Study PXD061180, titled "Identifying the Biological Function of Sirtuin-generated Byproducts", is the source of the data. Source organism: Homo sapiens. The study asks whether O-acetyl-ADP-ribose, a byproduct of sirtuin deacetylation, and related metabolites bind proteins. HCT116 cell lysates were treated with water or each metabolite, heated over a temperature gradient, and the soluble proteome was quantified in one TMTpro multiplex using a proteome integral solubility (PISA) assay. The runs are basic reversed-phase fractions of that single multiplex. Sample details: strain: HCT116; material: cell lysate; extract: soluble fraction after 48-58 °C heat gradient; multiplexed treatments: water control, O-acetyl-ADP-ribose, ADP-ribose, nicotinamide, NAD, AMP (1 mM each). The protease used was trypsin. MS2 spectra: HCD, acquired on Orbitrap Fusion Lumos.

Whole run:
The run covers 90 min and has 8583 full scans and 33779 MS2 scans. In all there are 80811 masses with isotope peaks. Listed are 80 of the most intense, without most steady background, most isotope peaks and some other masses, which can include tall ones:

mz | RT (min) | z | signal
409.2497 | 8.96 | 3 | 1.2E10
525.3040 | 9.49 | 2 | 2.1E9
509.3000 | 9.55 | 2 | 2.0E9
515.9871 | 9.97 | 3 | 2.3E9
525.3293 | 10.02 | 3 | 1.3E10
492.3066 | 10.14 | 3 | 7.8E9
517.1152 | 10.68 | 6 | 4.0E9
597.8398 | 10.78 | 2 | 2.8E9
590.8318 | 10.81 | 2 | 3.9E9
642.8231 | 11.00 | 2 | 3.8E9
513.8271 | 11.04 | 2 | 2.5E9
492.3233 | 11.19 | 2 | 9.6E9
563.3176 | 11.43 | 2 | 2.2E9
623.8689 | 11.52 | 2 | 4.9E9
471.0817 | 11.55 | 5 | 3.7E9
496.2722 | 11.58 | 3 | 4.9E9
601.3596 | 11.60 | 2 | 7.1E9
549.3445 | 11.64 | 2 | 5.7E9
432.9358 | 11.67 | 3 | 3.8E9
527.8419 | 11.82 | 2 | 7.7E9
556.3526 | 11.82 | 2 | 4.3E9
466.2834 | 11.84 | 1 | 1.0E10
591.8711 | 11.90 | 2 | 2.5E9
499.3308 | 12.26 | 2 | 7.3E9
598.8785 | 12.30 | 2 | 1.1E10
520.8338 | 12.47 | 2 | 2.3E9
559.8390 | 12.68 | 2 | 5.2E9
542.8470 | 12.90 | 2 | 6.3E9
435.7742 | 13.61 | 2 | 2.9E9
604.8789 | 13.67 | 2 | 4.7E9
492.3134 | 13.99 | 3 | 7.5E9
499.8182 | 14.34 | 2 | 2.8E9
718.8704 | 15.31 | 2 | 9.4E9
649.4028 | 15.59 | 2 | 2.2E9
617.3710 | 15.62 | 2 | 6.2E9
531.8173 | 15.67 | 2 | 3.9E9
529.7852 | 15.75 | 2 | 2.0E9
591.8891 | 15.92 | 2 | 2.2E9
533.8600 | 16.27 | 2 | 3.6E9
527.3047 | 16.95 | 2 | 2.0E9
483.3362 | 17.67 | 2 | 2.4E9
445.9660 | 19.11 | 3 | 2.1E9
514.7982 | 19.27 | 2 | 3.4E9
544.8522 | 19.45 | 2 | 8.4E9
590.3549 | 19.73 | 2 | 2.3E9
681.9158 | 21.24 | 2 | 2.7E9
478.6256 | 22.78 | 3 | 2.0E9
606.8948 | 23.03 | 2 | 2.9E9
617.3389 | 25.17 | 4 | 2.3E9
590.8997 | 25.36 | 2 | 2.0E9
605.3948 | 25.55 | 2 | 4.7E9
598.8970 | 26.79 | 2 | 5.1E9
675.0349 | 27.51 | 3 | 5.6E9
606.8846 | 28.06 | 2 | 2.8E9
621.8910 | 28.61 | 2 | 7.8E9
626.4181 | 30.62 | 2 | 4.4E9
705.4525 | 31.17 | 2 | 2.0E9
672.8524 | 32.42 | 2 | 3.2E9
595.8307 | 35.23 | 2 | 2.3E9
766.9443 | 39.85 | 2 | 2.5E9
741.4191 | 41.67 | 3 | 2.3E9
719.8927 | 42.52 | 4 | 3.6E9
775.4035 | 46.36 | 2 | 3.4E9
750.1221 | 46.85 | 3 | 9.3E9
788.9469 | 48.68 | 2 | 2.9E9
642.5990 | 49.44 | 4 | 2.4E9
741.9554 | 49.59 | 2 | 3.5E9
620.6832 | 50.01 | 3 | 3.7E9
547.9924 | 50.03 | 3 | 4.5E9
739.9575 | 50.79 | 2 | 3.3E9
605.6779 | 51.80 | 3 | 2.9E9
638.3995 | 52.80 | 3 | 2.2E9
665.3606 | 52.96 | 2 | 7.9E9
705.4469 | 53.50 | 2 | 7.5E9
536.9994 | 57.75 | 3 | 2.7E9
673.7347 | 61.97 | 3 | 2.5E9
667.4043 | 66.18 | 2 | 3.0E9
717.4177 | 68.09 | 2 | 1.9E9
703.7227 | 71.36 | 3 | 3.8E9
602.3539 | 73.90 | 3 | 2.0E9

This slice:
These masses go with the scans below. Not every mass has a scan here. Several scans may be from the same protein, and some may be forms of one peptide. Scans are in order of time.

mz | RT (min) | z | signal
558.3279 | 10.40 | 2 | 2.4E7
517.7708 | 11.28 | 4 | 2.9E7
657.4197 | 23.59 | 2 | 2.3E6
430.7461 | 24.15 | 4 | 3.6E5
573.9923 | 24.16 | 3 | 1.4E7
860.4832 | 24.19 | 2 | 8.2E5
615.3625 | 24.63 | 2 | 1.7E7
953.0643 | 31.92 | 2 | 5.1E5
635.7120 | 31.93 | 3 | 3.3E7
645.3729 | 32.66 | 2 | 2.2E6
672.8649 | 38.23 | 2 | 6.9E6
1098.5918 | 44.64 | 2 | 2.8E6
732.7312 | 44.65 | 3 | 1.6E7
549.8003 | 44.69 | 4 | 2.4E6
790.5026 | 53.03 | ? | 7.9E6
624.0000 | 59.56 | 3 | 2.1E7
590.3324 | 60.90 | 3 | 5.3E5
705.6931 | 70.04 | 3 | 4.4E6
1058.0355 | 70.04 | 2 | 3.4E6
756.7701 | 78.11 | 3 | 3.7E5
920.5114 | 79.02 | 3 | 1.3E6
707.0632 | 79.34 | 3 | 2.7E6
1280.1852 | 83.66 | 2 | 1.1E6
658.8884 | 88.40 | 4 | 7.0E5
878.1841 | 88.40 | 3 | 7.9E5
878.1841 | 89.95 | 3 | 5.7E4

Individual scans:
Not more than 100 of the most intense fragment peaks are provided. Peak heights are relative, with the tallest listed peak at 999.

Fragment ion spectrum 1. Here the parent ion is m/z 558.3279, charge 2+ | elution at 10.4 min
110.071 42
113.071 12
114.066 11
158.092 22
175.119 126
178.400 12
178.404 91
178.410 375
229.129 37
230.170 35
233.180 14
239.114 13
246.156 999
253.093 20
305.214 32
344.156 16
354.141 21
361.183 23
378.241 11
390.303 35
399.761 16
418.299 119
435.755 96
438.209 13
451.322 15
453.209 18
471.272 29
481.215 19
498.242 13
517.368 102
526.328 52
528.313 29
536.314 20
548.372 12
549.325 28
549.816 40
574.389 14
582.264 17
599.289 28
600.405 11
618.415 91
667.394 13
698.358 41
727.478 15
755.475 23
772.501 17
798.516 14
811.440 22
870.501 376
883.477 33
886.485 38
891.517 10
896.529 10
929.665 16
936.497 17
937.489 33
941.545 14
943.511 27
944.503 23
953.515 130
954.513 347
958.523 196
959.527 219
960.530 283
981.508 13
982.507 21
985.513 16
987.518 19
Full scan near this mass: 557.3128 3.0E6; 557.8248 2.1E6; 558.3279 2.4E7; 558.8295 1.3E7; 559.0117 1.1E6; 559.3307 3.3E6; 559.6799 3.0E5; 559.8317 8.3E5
Suggested sequence: (tmtpro)-LVTHDAR
Match confidence: very strong, 99%
Alternative assignments: nothing close
Source protein: Small ribosomal subunit protein eS4, X isoform (RPS4X, P62701) (or a close relative)
Peak labels:
ion	m/z
immonium H	110.071
y1-17	158.092
y1	175.119
y2-17	229.129
int. TH	239.114
y2	246.156
int. HD	253.093
intact tag	305.214
y3-17	344.156
int. THD	354.141
y3	361.183
b4^2	378.241
a1	390.303
b1	418.299
b5^2	435.755
int. VTHD	453.209
b6^2	471.272
y4-17	481.215
y4	498.242
b2	517.368
prec-18^2	549.325
prec-17^2	549.816
y5-17	582.264
y5	599.289
b3-18	600.405
b3	618.415
y6	698.358
a4	727.478
b4	755.475
b5	870.501
b6	941.545

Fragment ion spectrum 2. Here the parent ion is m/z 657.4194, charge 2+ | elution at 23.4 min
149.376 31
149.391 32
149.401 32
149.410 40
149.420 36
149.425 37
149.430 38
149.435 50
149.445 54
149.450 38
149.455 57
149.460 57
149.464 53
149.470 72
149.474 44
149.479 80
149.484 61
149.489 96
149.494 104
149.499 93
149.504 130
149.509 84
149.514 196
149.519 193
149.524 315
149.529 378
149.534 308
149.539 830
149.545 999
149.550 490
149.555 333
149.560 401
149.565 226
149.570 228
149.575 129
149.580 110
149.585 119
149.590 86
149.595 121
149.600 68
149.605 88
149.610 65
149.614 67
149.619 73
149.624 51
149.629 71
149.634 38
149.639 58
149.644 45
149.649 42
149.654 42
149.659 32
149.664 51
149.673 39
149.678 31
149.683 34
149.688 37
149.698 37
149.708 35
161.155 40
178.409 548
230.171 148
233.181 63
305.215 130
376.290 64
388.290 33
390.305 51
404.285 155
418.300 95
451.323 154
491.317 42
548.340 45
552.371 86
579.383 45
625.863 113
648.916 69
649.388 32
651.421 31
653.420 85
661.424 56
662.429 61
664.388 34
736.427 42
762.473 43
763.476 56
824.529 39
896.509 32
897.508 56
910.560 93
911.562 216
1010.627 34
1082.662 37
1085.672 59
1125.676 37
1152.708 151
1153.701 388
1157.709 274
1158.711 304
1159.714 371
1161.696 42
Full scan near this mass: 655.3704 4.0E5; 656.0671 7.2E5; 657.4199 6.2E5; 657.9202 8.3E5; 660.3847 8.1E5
Suggested sequence: (tmtpro)-VSGLTTK(tmtpro)
Match confidence: moderate, 80%
Alternative assignments: nothing close
Source protein: Aspartate aminotransferase, cytoplasmic (GOT1, P17174), if the peptide is right
Peak labels:
ion	m/z
intact tag	305.215
a1	376.290
b1	404.285
y1	451.323
b2	491.317
b3	548.340
y2	552.371
y3	653.420
b4	661.424
b5	762.473
y6	910.560

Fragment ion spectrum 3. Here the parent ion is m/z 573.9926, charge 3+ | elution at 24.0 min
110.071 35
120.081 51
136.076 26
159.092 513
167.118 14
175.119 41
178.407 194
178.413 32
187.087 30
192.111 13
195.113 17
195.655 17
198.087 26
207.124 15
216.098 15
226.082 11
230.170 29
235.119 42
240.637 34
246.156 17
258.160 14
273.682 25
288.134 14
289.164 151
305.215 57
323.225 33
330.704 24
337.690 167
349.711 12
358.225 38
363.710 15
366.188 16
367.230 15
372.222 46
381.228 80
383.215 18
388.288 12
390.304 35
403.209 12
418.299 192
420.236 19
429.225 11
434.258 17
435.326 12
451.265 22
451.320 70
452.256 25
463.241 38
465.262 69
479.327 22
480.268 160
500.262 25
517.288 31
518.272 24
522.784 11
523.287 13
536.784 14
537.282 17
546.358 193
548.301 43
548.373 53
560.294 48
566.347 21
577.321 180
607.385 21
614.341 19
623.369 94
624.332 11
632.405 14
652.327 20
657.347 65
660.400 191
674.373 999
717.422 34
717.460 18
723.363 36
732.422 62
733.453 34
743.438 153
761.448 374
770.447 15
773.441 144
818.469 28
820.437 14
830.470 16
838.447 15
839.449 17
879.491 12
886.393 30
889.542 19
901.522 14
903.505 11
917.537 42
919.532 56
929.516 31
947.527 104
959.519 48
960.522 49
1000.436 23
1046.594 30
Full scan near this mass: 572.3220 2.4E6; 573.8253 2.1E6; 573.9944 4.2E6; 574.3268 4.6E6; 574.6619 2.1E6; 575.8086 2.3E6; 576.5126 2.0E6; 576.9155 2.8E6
Suggested sequence: (tmtpro)-IQNTWVPPPHAR
Match confidence: very strong, 99%
Alternative assignments: nothing close
Source protein: SR-related and CTD-associated factor 8 (SCAF8, Q9UPN6)
Peak labels:
ion	m/z
immonium H	110.071
immonium W	159.092
int. PP-28	167.118
y1	175.119
y3^2	192.111
int. PP	195.113
int. NT-18	198.087
int. PH-28	207.124
int. NT	216.098
int. PH	235.119
y4^2	240.637
y2	246.156
int. TW	288.134
y5^2	289.164
intact tag	305.215
y6^2	337.690
y3-17	366.188
y3	383.215
a1	390.304
int. PPHA	403.209
b1	418.299
int. PPPH	429.225
y4-17	463.241
y4	480.268
int. PPPHA	500.262
b2	546.358
y5-17	560.294
y5	577.321
a3	632.405
y6-17	657.347
b3	660.400
y6	674.373
a4	733.453
b4-18	743.438
b4	761.448
y7	773.441
a5	919.532
b5-18	929.516
b5	947.527
y8	959.519
y8 isotope	960.522
b6	1046.594

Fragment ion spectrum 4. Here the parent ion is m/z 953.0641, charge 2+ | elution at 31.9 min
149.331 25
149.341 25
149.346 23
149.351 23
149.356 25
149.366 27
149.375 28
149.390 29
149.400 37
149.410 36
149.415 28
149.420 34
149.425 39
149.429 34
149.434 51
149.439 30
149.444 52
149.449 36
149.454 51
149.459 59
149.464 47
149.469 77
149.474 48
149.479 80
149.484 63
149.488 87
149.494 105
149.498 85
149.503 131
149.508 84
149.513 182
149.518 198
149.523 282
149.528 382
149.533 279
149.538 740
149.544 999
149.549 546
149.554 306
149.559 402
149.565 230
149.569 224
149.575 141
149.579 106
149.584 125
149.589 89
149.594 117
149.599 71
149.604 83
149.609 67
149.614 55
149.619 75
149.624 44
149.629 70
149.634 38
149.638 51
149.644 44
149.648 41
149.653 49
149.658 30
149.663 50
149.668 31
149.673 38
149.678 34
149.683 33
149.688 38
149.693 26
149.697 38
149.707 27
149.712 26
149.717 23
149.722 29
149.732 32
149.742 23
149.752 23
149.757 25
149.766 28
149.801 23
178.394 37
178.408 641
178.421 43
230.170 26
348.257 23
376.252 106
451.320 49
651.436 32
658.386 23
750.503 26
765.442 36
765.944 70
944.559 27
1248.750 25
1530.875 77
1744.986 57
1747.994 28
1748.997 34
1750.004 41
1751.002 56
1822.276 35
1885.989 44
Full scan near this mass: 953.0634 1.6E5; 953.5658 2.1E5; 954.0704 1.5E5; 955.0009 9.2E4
Suggested sequence: (tmtpro)-APGQHGGFVVTVK(tmtpro)
Match confidence: strong, 90%
Alternative assignments: nothing close
Source protein: SWI/SNF-related matrix-associated actin-dependent regulator of chromatin subfamily E member 1-related (HMG20B, Q9P0W2)
Peak labels:
ion	m/z
a1	348.257
b1	376.252
y1	451.320
y3	651.436
b4	658.386
y4	750.503
y12^2	765.442
prec-17^2	944.559

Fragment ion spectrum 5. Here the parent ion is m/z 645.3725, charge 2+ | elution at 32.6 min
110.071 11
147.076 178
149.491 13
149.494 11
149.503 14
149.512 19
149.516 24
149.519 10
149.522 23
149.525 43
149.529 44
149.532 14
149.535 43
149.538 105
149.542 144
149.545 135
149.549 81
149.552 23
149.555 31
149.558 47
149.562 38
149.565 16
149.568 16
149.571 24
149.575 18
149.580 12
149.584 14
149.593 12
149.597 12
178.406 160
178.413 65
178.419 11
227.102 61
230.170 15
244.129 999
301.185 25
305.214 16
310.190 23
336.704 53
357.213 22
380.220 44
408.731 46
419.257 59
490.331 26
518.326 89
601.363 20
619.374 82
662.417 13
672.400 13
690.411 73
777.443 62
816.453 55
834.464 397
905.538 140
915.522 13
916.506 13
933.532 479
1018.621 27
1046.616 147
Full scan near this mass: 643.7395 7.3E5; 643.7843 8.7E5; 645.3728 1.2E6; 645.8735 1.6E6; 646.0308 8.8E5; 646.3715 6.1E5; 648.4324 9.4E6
Suggested sequence: (tmtpro)-NVTASGVIPQ
Match confidence: very strong, 99%
Alternative assignments: nothing close
Source protein: Propionyl-CoA carboxylase beta chain, mitochondrial (PCCB, P05166)
Peak labels:
ion	m/z
y1	147.076
y2-17	227.102
y2	244.129
intact tag	305.214
y3	357.213
b1	419.257
a2	490.331
b2	518.326
b3-18	601.363
b3	619.374
a4	662.417
b4-18	672.400
b4	690.411
b5	777.443
b6-18	816.453
b6	834.464
a7	905.538
b7-18	915.522
b7-17	916.506
b7	933.532
a8	1018.621
b8	1046.616

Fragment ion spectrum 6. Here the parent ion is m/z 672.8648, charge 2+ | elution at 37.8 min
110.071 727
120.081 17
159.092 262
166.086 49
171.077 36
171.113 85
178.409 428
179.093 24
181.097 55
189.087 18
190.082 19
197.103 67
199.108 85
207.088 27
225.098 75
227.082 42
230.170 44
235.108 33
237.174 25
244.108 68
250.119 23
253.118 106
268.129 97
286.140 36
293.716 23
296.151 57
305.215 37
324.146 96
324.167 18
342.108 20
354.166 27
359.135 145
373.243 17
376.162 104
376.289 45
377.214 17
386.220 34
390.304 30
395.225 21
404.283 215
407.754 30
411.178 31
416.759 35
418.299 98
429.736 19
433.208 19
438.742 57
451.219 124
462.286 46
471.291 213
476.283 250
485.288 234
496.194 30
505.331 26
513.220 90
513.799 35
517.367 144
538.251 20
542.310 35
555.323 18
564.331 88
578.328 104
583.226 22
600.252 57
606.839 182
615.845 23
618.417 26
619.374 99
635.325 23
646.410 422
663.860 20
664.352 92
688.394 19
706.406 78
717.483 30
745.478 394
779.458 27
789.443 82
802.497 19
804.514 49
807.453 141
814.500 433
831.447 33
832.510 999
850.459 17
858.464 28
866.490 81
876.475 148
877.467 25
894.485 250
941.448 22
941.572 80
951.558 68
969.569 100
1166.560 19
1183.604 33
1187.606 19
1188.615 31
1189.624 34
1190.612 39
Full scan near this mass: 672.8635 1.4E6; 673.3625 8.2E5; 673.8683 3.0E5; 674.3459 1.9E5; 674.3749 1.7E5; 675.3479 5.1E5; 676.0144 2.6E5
Suggested sequence: (tmtpro)-VIEVSHWGN
Match confidence: very strong, 99%
Alternative assignments: nothing close
Source protein: Dolichyl-diphosphooligosaccharide--protein glycosyltransferase subunit 1 (RPN1, P04843)
Peak labels:
ion	m/z
immonium H	110.071
immonium W	159.092
y2	190.082
int. SH-28	197.103
int. SH-18	207.088
int. SH	225.098
int. WG	244.108
int. HW-28	296.151
intact tag	305.215
int. HW	324.146
int. VSH	324.167
y3-17	359.135
y3	376.162
a1	376.289
b1	404.283
int. SHW	411.178
b6-18^2	476.283
b6^2	485.288
y4-17	496.194
y4	513.220
b2	517.367
b7^2	578.328
y5-17	583.226
y5	600.252
b8^2	606.839
a3	618.417
b3	646.410
prec-18^2	663.860
prec-17^2	664.352
a4	717.483
b4	745.478
a5	804.514
b5-18	814.500
b5	832.510
y8	941.448
a6	941.572
b6-18	951.558
b6	969.569

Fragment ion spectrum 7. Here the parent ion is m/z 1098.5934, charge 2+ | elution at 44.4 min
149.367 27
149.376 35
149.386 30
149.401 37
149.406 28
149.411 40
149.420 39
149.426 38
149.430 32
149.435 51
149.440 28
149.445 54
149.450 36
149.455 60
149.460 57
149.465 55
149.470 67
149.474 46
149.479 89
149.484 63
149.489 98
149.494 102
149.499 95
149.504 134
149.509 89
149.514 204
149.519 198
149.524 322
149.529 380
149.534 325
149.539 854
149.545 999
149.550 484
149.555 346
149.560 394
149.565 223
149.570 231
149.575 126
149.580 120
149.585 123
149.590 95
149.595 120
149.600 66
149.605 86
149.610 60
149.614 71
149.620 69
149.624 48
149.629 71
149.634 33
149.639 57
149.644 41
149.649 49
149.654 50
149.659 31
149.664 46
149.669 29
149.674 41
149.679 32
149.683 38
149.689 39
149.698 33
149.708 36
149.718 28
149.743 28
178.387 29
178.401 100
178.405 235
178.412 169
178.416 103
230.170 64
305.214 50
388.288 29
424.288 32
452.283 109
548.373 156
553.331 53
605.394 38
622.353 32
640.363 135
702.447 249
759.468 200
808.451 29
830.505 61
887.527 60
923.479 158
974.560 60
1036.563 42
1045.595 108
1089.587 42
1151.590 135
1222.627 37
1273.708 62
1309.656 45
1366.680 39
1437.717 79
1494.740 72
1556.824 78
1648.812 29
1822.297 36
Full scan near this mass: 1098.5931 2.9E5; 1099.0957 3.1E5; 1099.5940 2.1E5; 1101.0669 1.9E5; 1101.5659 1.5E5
Suggested sequence: (tmtpro)-FTSPADLDASGAGPGPK(tmtpro)
Match confidence: very strong, 99%
Alternative assignments: nothing close
Source protein: Guanine nucleotide exchange factor VAV2 (VAV2, P52735)
Peak labels:
ion	m/z
intact tag	305.214
a1	424.288
b1	452.283
y2	548.373
b2	553.331
y3	605.394
b3-18	622.353
b3	640.363
y4	702.447
y5	759.468
b5	808.451
y6	830.505
y7	887.527
b6	923.479
y8	974.560
b7	1036.563
y9	1045.595
prec-18^2	1089.587
b8	1151.590
b9	1222.627
y11	1273.708
b10	1309.656
b11	1366.680
b12	1437.717
b13	1494.740
y14	1556.824
b15	1648.812

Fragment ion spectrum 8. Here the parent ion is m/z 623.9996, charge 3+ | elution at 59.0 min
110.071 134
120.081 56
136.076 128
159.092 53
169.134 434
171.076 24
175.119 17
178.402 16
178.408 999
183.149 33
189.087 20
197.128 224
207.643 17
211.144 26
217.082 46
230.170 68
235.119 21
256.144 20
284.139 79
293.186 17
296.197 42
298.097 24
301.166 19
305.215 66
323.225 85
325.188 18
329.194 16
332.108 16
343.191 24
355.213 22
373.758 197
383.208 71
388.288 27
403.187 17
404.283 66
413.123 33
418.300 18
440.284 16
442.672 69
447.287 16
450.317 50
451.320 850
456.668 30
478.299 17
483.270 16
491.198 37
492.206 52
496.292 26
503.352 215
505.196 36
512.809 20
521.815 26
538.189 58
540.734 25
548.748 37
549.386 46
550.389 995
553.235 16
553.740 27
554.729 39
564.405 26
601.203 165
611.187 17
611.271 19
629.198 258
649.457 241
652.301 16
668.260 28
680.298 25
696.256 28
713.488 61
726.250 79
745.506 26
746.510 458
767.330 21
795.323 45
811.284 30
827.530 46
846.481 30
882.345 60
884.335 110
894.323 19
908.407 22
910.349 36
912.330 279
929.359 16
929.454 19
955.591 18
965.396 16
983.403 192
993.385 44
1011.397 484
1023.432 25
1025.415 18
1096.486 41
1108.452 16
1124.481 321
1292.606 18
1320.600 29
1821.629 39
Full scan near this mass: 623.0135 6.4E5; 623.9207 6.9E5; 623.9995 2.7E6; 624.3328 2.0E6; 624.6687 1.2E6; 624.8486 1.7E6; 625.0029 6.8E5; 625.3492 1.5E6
Suggested sequence: TDDC(cam)HPWVLPVVK(tmtpro)
Match confidence: very strong, 99%
Alternative assignments: nothing close
Source protein: Aspartate aminotransferase, cytoplasmic (GOT1, P17174)
Peak labels:
ion	m/z
immonium H	110.071
immonium W	159.092
int. PV-28	169.134
int. LP-28	183.149
a2	189.087
int. PV	197.128
int. LP	211.144
b2	217.082
int. HP	235.119
int. PW-28	256.144
int. PW	284.139
int. PVV	296.197
int. C(cam)H	298.097
intact tag	305.215
b3	332.108
y4^2	373.758
int. PWV	383.208
int. DC(cam)H	413.123
y1	451.320
b7^2	456.668
int. PWVL	496.292
y2	550.389
b9-18^2	553.740
a5	601.203
b5-18	611.187
b10^2	611.271
b5	629.198
y3	649.457
b6	726.250
y4	746.510
a7	884.335
b7-18	894.323
b7	912.330
a8	983.403
b8-18	993.385
b8	1011.397
a9	1096.486
b9	1124.481
a11	1292.606
b11	1320.600

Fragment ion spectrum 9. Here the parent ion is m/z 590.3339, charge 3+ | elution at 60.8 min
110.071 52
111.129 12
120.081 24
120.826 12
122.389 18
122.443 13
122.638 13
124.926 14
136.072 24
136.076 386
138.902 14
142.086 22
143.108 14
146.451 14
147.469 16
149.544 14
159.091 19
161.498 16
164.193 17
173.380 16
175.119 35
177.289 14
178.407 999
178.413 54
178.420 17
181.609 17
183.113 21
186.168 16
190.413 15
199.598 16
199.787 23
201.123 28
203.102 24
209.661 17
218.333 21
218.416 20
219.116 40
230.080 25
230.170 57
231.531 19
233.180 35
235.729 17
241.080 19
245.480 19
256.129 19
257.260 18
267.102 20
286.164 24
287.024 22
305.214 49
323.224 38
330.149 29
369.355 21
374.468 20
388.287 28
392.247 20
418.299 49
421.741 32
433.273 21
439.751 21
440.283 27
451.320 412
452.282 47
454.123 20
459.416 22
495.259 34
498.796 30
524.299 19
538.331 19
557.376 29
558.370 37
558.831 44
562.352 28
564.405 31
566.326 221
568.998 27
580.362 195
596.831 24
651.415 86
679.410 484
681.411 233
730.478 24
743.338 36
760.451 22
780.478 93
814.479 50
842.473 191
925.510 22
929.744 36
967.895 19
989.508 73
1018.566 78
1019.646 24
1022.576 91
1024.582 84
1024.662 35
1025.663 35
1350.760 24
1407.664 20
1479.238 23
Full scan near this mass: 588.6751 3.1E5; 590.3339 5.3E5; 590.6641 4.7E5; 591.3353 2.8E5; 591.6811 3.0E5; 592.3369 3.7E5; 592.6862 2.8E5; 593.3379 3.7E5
Suggested sequence: (tmtpro)-FNLYM(ox)VTEK(tmtpro)
Match confidence: very strong, 99%
Alternative assignments: nothing close
Source protein: Intraflagellar transport protein 81 homolog (IFT81, Q8WYA0)
Peak labels:
ion	m/z
immonium F	120.081
immonium Y	136.076
int. VT-18	183.113
int. VT	201.123
intact tag	305.214
y1	451.320
b1	452.282
a2	538.331
y2-18	562.352
b2	566.326
prec-64^3	568.998
y2	580.362
a3	651.415
b3	679.410
y3	681.411
y4	780.478
a4	814.479
b4	842.473
b5-64	925.510
b5	989.508
b6-64	1024.582

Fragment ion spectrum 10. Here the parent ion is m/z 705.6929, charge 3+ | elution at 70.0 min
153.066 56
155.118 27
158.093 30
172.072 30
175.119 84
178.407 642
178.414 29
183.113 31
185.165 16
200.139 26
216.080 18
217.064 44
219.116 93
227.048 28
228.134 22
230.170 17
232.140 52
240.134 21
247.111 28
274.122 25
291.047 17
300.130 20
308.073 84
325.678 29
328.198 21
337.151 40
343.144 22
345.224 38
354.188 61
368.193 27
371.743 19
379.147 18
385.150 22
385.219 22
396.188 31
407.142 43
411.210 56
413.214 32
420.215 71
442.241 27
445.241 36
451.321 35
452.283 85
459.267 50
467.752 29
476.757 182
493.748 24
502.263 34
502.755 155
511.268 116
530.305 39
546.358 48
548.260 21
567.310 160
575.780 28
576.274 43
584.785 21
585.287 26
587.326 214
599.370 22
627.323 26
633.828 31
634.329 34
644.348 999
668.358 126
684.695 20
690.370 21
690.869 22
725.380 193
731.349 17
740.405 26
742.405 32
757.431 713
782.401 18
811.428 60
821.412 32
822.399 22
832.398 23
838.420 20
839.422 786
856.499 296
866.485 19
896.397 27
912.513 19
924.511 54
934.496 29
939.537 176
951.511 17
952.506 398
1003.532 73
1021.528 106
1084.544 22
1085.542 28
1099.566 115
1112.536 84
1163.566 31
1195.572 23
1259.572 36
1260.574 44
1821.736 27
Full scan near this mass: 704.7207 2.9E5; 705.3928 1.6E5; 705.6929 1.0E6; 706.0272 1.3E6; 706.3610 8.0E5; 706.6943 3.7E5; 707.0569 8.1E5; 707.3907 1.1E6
Suggested sequence: (tmtpro)-FDTGNLC(cam)M(ox)VIGGANLGR
Match confidence: very strong, 99%
Alternative assignments: nothing close
Source protein: Small ribosomal subunit protein eS4, Y isoform 1 (RPS4Y1, P22090)
Peak labels:
ion	m/z
y1-17	158.093
int. GN	172.072
y1	175.119
int. NL-28	200.139
int. M(ox)V-28	219.116
int. NL	228.134
y2	232.140
int. M(ox)V	247.111
int. LC(cam)	274.122
int. GGAN	300.130
int. C(cam)M(ox)	308.073
y3-17	328.198
y3	345.224
int. C(cam)M(ox)V	407.142
y4-17	442.241
b1	452.283
y4	459.267
y5	530.305
b2	567.310
y6	587.326
y7-17	627.323
y7	644.348
b3	668.358
b4	725.380
y8-17	740.405
y8	757.431
a5	811.428
b5-18	821.412
b5-17	822.399
y16^2	832.398
b5	839.422
y9	856.499
a6	924.511
b6-18	934.496
y10-64	939.537
b6	952.506
y10	1003.532
a7	1084.544
a7 isotope	1085.542
y11-64	1099.566
b7	1112.536
y11	1163.566
b8-64	1195.572
b8	1259.572
b8 isotope	1260.574

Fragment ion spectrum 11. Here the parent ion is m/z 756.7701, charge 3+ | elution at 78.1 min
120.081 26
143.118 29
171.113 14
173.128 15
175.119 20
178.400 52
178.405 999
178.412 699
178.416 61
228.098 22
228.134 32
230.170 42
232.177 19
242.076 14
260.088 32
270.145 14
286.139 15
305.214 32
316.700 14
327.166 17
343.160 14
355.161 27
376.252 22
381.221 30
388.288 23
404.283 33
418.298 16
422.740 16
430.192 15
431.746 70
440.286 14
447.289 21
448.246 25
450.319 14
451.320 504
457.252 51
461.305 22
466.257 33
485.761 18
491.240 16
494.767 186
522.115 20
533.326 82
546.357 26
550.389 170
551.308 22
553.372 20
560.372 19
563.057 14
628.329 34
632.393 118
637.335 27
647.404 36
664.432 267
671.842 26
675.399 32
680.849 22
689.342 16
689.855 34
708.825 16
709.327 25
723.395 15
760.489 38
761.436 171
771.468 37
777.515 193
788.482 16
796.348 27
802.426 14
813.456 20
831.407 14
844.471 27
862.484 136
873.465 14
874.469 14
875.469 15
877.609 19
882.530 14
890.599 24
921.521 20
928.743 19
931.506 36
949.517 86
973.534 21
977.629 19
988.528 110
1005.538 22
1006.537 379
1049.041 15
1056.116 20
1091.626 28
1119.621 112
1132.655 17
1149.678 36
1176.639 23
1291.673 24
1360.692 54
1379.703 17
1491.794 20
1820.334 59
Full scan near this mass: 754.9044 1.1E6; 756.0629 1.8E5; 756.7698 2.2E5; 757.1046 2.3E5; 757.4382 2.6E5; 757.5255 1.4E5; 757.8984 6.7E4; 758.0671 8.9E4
Suggested sequence: (tmtpro)-VEVETSGIGDSLLNVK(tmtpro)
Match confidence: very strong, 99%
Alternative assignments: nothing close
Source protein: Zinc finger CCCH domain-containing protein 11A (ZC3H11A, O75152)
Peak labels:
ion	m/z
int. GI-28	143.118
int. GI	171.113
int. LN	228.134
int. GDS-18	242.076
int. GDS	260.088
int. IGD	286.139
intact tag	305.214
int. GIGD	343.160
b1	404.283
int. LLNV	440.286
y1	451.320
b2	533.326
y2	550.389
b3	632.393
y3-17	647.404
y3	664.432
y4-17	760.489
b4	761.436
y4	777.515
b5-18	844.471
b5	862.484
y5	890.599
a6	921.521
b6-18	931.506
b6	949.517
y6	977.629
b7-18	988.528
b7	1006.537
a8	1091.626
b8	1119.621
y8-17	1132.655
y8	1149.678
b9	1176.639
b10	1291.673
b11-18	1360.692
b12	1491.794

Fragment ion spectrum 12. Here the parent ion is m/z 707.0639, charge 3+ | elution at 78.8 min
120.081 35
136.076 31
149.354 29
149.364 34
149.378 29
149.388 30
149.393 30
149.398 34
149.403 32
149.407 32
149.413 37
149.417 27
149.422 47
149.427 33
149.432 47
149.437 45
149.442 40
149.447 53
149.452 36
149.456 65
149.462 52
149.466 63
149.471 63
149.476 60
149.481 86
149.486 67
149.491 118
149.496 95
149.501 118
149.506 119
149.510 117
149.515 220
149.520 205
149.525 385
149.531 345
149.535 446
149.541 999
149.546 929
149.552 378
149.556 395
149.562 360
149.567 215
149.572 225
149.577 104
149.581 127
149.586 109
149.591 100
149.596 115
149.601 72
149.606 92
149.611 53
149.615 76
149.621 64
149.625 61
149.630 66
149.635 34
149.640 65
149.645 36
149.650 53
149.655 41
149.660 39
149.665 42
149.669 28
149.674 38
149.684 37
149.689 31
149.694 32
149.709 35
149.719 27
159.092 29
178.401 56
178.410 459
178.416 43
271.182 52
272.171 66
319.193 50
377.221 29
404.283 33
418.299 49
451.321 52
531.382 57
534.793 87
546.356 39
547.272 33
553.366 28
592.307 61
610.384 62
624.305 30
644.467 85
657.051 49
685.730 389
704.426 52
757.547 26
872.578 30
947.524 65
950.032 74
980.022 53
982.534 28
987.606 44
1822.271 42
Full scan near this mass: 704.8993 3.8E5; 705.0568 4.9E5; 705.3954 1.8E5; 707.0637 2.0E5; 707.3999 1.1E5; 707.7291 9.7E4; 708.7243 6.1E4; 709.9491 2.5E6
Suggested sequence: (tmtpro)-LLILDDSVEM(ox)EIRPR
Match confidence: weak, 60%
Alternative assignments: nothing close
Source protein: Dolichyl-diphosphooligosaccharide--protein glycosyltransferase subunit 1 (RPN1, P04843), if the peptide is right
Peak labels:
ion	m/z
y4^2	271.182
y2	272.171
b1	418.299
b2	531.382
y10-64^2	592.307
y10^2	624.305
b3	644.467
prec-64^3	685.730
b4	757.547
b5	872.578
b6	987.606

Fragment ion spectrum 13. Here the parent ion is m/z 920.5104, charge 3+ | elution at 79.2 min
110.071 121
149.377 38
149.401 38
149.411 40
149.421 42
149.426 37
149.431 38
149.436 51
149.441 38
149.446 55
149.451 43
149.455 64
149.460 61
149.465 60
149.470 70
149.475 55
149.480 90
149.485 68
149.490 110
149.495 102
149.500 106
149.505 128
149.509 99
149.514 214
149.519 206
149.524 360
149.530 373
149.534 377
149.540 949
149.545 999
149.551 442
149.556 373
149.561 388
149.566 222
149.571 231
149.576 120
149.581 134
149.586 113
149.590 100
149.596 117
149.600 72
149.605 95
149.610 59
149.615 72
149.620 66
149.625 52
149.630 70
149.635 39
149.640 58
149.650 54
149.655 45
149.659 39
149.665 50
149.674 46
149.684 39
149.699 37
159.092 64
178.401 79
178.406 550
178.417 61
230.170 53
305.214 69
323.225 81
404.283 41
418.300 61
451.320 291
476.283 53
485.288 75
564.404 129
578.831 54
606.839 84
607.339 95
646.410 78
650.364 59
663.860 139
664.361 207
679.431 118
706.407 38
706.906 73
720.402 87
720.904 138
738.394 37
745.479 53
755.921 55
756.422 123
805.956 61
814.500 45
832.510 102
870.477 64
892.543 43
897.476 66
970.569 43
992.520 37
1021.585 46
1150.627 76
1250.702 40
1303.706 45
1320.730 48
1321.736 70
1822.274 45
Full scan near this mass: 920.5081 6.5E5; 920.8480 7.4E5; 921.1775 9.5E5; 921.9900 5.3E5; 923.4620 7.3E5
Relative to scan 6, the neutral mass is about 1414.79 Da heavier. Recurring here: scan 6's b1, b3, b4, b5, b6^2 and b8^2.
Suggested sequence: (tmtpro)-VIEVSHWGNIAVEENVDLK(tmtpro)
Match confidence: strong, 90%
Alternative assignments: nothing close
Source protein: Dolichyl-diphosphooligosaccharide--protein glycosyltransferase subunit 1 (RPN1, P04843)
Peak labels:
ion	m/z
immonium H	110.071
immonium W	159.092
intact tag	305.214
b1	404.283
y1	451.320
b6-18^2	476.283
b6^2	485.288
y2	564.404
b8^2	606.839
b8^2 isotope	607.339
b3	646.410
b9^2	663.860
b9^2 isotope	664.361
y3	679.431
b10^2	720.402
b10^2 isotope	720.904
b4	745.479
b11^2	755.921
b5-18	814.500
b5	832.510
y5	892.543
y6	1021.585
y7	1150.627
y9-17	1303.706
y9	1320.730
y9 isotope	1321.736

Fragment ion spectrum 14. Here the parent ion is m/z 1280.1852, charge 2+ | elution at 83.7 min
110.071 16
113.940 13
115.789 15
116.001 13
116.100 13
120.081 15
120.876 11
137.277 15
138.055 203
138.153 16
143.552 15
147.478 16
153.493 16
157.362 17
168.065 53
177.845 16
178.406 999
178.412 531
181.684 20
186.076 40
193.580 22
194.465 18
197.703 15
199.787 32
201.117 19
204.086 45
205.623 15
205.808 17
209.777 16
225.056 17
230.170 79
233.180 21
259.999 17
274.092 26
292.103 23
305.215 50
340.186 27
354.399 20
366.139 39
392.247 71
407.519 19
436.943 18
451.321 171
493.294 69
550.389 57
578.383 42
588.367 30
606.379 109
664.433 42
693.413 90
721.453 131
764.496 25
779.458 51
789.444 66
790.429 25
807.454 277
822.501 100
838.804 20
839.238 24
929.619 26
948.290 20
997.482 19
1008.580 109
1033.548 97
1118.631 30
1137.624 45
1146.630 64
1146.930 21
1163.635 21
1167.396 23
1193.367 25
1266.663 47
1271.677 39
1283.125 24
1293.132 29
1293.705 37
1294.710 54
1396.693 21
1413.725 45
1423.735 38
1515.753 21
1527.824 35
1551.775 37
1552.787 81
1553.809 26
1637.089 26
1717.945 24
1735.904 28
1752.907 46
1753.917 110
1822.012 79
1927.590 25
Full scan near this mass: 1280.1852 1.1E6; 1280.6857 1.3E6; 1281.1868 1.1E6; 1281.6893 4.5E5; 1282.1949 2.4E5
Suggested sequence: (tmtpro)-STLSNPELFEEWTGNVK(tmtpro)
Match confidence: very strong, 99%
Alternative assignments: nothing close
Source protein: Aspartate aminotransferase, cytoplasmic (GOT1, P17174)
Peak labels:
ion	m/z
immonium F	120.081
intact tag	305.215
int. PEL	340.186
b1	392.247
y1	451.321
b2	493.294
y2	550.389
a3	578.383
b3-18	588.367
b3	606.379
y3	664.433
b4	693.413
y4	721.453
a5	779.458
b5-18	789.444
b5-17	790.429
b5	807.454
y5	822.501
y6	1008.580
b7	1033.548
a8	1118.631
y7	1137.624
b8	1146.630
y8	1266.663
prec-17^2	1271.677
b9	1293.705
b9 isotope	1294.710
y9	1413.725
b11	1551.775
y12	1752.907

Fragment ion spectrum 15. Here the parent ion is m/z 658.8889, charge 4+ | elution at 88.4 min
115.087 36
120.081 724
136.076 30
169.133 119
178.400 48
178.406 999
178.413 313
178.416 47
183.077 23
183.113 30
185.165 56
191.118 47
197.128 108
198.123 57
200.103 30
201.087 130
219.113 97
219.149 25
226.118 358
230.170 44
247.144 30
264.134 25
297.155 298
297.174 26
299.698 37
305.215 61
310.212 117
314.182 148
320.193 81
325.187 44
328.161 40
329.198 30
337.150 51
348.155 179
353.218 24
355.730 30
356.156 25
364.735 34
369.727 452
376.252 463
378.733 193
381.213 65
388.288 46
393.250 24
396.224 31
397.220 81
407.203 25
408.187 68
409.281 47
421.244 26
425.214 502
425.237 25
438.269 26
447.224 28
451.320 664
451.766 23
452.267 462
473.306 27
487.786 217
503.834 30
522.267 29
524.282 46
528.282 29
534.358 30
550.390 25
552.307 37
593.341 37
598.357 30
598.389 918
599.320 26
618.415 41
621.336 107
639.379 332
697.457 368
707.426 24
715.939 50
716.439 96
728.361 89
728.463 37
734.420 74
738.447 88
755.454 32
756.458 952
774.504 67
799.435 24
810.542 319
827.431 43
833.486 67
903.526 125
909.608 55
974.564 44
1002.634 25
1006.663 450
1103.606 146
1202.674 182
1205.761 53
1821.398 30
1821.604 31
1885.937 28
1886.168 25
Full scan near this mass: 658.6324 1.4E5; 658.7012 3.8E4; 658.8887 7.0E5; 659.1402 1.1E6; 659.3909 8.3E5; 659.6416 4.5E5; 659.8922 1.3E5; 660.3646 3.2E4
Suggested sequence: (tmtpro)-APPSVFAEVPQAQPVLVFK(tmtpro)
Match confidence: very strong, 99%
Alternative assignments: nothing close
Source protein: Aspartate aminotransferase, cytoplasmic (GOT1, P17174)
Peak labels:
ion	m/z
immonium F	120.081
int. VP-28	169.133
int. AE-18	183.077
int. FA-28	191.118
int. VP	197.128
int. PQ-28	198.123
int. QA	200.103
int. AE	201.087
int. FA	219.113
int. VF-28	219.149
int. PQ	226.118
int. VF	247.144
int. PQA	297.155
y2^2	299.698
intact tag	305.215
int. PVL	310.212
int. VPQ	325.187
int. QAQ	328.161
int. FAE	348.155
b1	376.252
int. PPSV	381.213
int. VPQA	396.224
int. PVLV	409.281
int. PQAQ	425.214
int. QPVL	438.269
int. VFAE	447.224
y1	451.320
b2	473.306
y6^2	503.834
int. PQAQP	522.267
int. PPSVF	528.282
y2	598.389
int. PPSVFA	599.320
int. PQAQPV	621.336
b4-18	639.379
y3	697.457
y10-17^2	707.426
y10^2	715.939
a5	728.463
b5-18	738.447
b5	756.458
y4	810.542
b6	903.526
y5	909.608
b7	974.564
y6	1006.663
b8	1103.606
b9	1202.674
y8	1205.761

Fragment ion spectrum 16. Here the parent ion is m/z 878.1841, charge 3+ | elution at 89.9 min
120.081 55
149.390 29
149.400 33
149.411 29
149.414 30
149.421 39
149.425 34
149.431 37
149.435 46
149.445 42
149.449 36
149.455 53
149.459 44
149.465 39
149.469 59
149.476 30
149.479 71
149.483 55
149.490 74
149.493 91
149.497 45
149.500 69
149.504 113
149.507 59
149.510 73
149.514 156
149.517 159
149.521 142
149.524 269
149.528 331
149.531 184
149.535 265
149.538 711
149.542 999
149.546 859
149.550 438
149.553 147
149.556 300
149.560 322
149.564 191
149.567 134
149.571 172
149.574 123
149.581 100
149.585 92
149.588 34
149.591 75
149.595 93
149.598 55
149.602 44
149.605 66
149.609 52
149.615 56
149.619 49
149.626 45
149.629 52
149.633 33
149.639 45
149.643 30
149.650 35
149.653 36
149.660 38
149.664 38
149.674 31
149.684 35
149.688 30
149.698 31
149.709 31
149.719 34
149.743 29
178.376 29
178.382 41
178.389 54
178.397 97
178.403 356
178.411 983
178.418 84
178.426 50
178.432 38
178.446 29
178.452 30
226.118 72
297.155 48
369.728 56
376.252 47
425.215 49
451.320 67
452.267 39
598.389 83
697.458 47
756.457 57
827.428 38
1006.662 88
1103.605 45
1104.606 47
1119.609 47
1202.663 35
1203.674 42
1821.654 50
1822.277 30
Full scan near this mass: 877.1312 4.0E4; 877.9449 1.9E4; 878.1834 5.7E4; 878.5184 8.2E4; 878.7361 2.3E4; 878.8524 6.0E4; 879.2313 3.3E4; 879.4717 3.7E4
Same neutral mass as scan 15, in a different charge state, but 2 min later. Recurring here: scan 15's b1, b5, b8, b9, y1, y2, y3 and y6.
Suggested sequence: (tmtpro)-APPSVFAEVPQAQPVLVFK(tmtpro)
Match confidence: strong, 90%
Alternative assignments: nothing close
Source protein: Aspartate aminotransferase, cytoplasmic (GOT1, P17174)
Peak labels:
ion	m/z
immonium F	120.081
b1	376.252
y1	451.320
y2	598.389
y3	697.458
b5	756.457
y6	1006.662
b8	1103.605
b8 isotope	1104.606
b9	1202.663
b9 isotope	1203.674

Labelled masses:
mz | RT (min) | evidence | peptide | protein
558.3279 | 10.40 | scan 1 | (tmtpro)-LVTHDAR | RPS4X (or a close relative)
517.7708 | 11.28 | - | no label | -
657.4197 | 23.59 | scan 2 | (tmtpro)-VSGLTTK(tmtpro) (uncertain) | GOT1, if the peptide is right
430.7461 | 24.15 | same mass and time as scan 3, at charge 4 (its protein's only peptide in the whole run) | (tmtpro)-IQNTWVPPPHAR | SCAF8 (rests on one peptide)
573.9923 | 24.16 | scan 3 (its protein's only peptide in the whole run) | (tmtpro)-IQNTWVPPPHAR | SCAF8 (rests on one peptide)
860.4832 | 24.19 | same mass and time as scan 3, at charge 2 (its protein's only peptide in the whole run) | (tmtpro)-IQNTWVPPPHAR | SCAF8 (rests on one peptide)
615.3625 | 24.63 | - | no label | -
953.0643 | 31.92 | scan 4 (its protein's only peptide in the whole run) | (tmtpro)-APGQHGGFVVTVK(tmtpro) | HMG20B (rests on one peptide)
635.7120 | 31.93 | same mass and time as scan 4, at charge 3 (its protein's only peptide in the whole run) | (tmtpro)-APGQHGGFVVTVK(tmtpro) | HMG20B (rests on one peptide)
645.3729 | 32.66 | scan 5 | (tmtpro)-NVTASGVIPQ | PCCB
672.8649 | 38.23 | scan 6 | (tmtpro)-VIEVSHWGN | RPN1
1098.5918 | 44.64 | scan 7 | (tmtpro)-FTSPADLDASGAGPGPK(tmtpro) | VAV2
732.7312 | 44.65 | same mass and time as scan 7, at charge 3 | (tmtpro)-FTSPADLDASGAGPGPK(tmtpro) | VAV2
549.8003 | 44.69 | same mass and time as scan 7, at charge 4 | (tmtpro)-FTSPADLDASGAGPGPK(tmtpro) | VAV2
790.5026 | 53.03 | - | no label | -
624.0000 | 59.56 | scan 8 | TDDC(cam)HPWVLPVVK(tmtpro) | GOT1
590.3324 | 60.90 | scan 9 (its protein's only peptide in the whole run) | (tmtpro)-FNLYM(ox)VTEK(tmtpro) | IFT81 (rests on one peptide)
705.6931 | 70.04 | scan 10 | (tmtpro)-FDTGNLC(cam)M(ox)VIGGANLGR | RPS4Y1
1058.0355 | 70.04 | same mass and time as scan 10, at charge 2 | (tmtpro)-FDTGNLC(cam)M(ox)VIGGANLGR | RPS4Y1
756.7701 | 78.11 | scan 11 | (tmtpro)-VEVETSGIGDSLLNVK(tmtpro) | ZC3H11A
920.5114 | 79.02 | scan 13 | (tmtpro)-VIEVSHWGNIAVEENVDLK(tmtpro) | RPN1
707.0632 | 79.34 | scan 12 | (tmtpro)-LLILDDSVEM(ox)EIRPR (uncertain) | RPN1, if the peptide is right
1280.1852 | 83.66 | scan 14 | (tmtpro)-STLSNPELFEEWTGNVK(tmtpro) | GOT1
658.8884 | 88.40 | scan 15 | (tmtpro)-APPSVFAEVPQAQPVLVFK(tmtpro) | GOT1
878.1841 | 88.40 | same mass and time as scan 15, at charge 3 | (tmtpro)-APPSVFAEVPQAQPVLVFK(tmtpro) | GOT1
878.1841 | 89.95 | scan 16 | (tmtpro)-APPSVFAEVPQAQPVLVFK(tmtpro) | GOT1

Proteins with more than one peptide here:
- Scans 6 and 13: 2 peptides of Dolichyl-diphosphooligosaccharide--protein glycosyltransferase subunit 1 (RPN1, P04843). These scans cover residues 233-251 of its 607 residues. Scan 12 may belong here too.
- Scans 8, 14, 15 and 16: 3 peptides of Aspartate aminotransferase, cytoplasmic (GOT1, P17174). These scans cover residues 2-20, 43-55 and 309-325 of its 413 residues. Scan 2 may belong here too.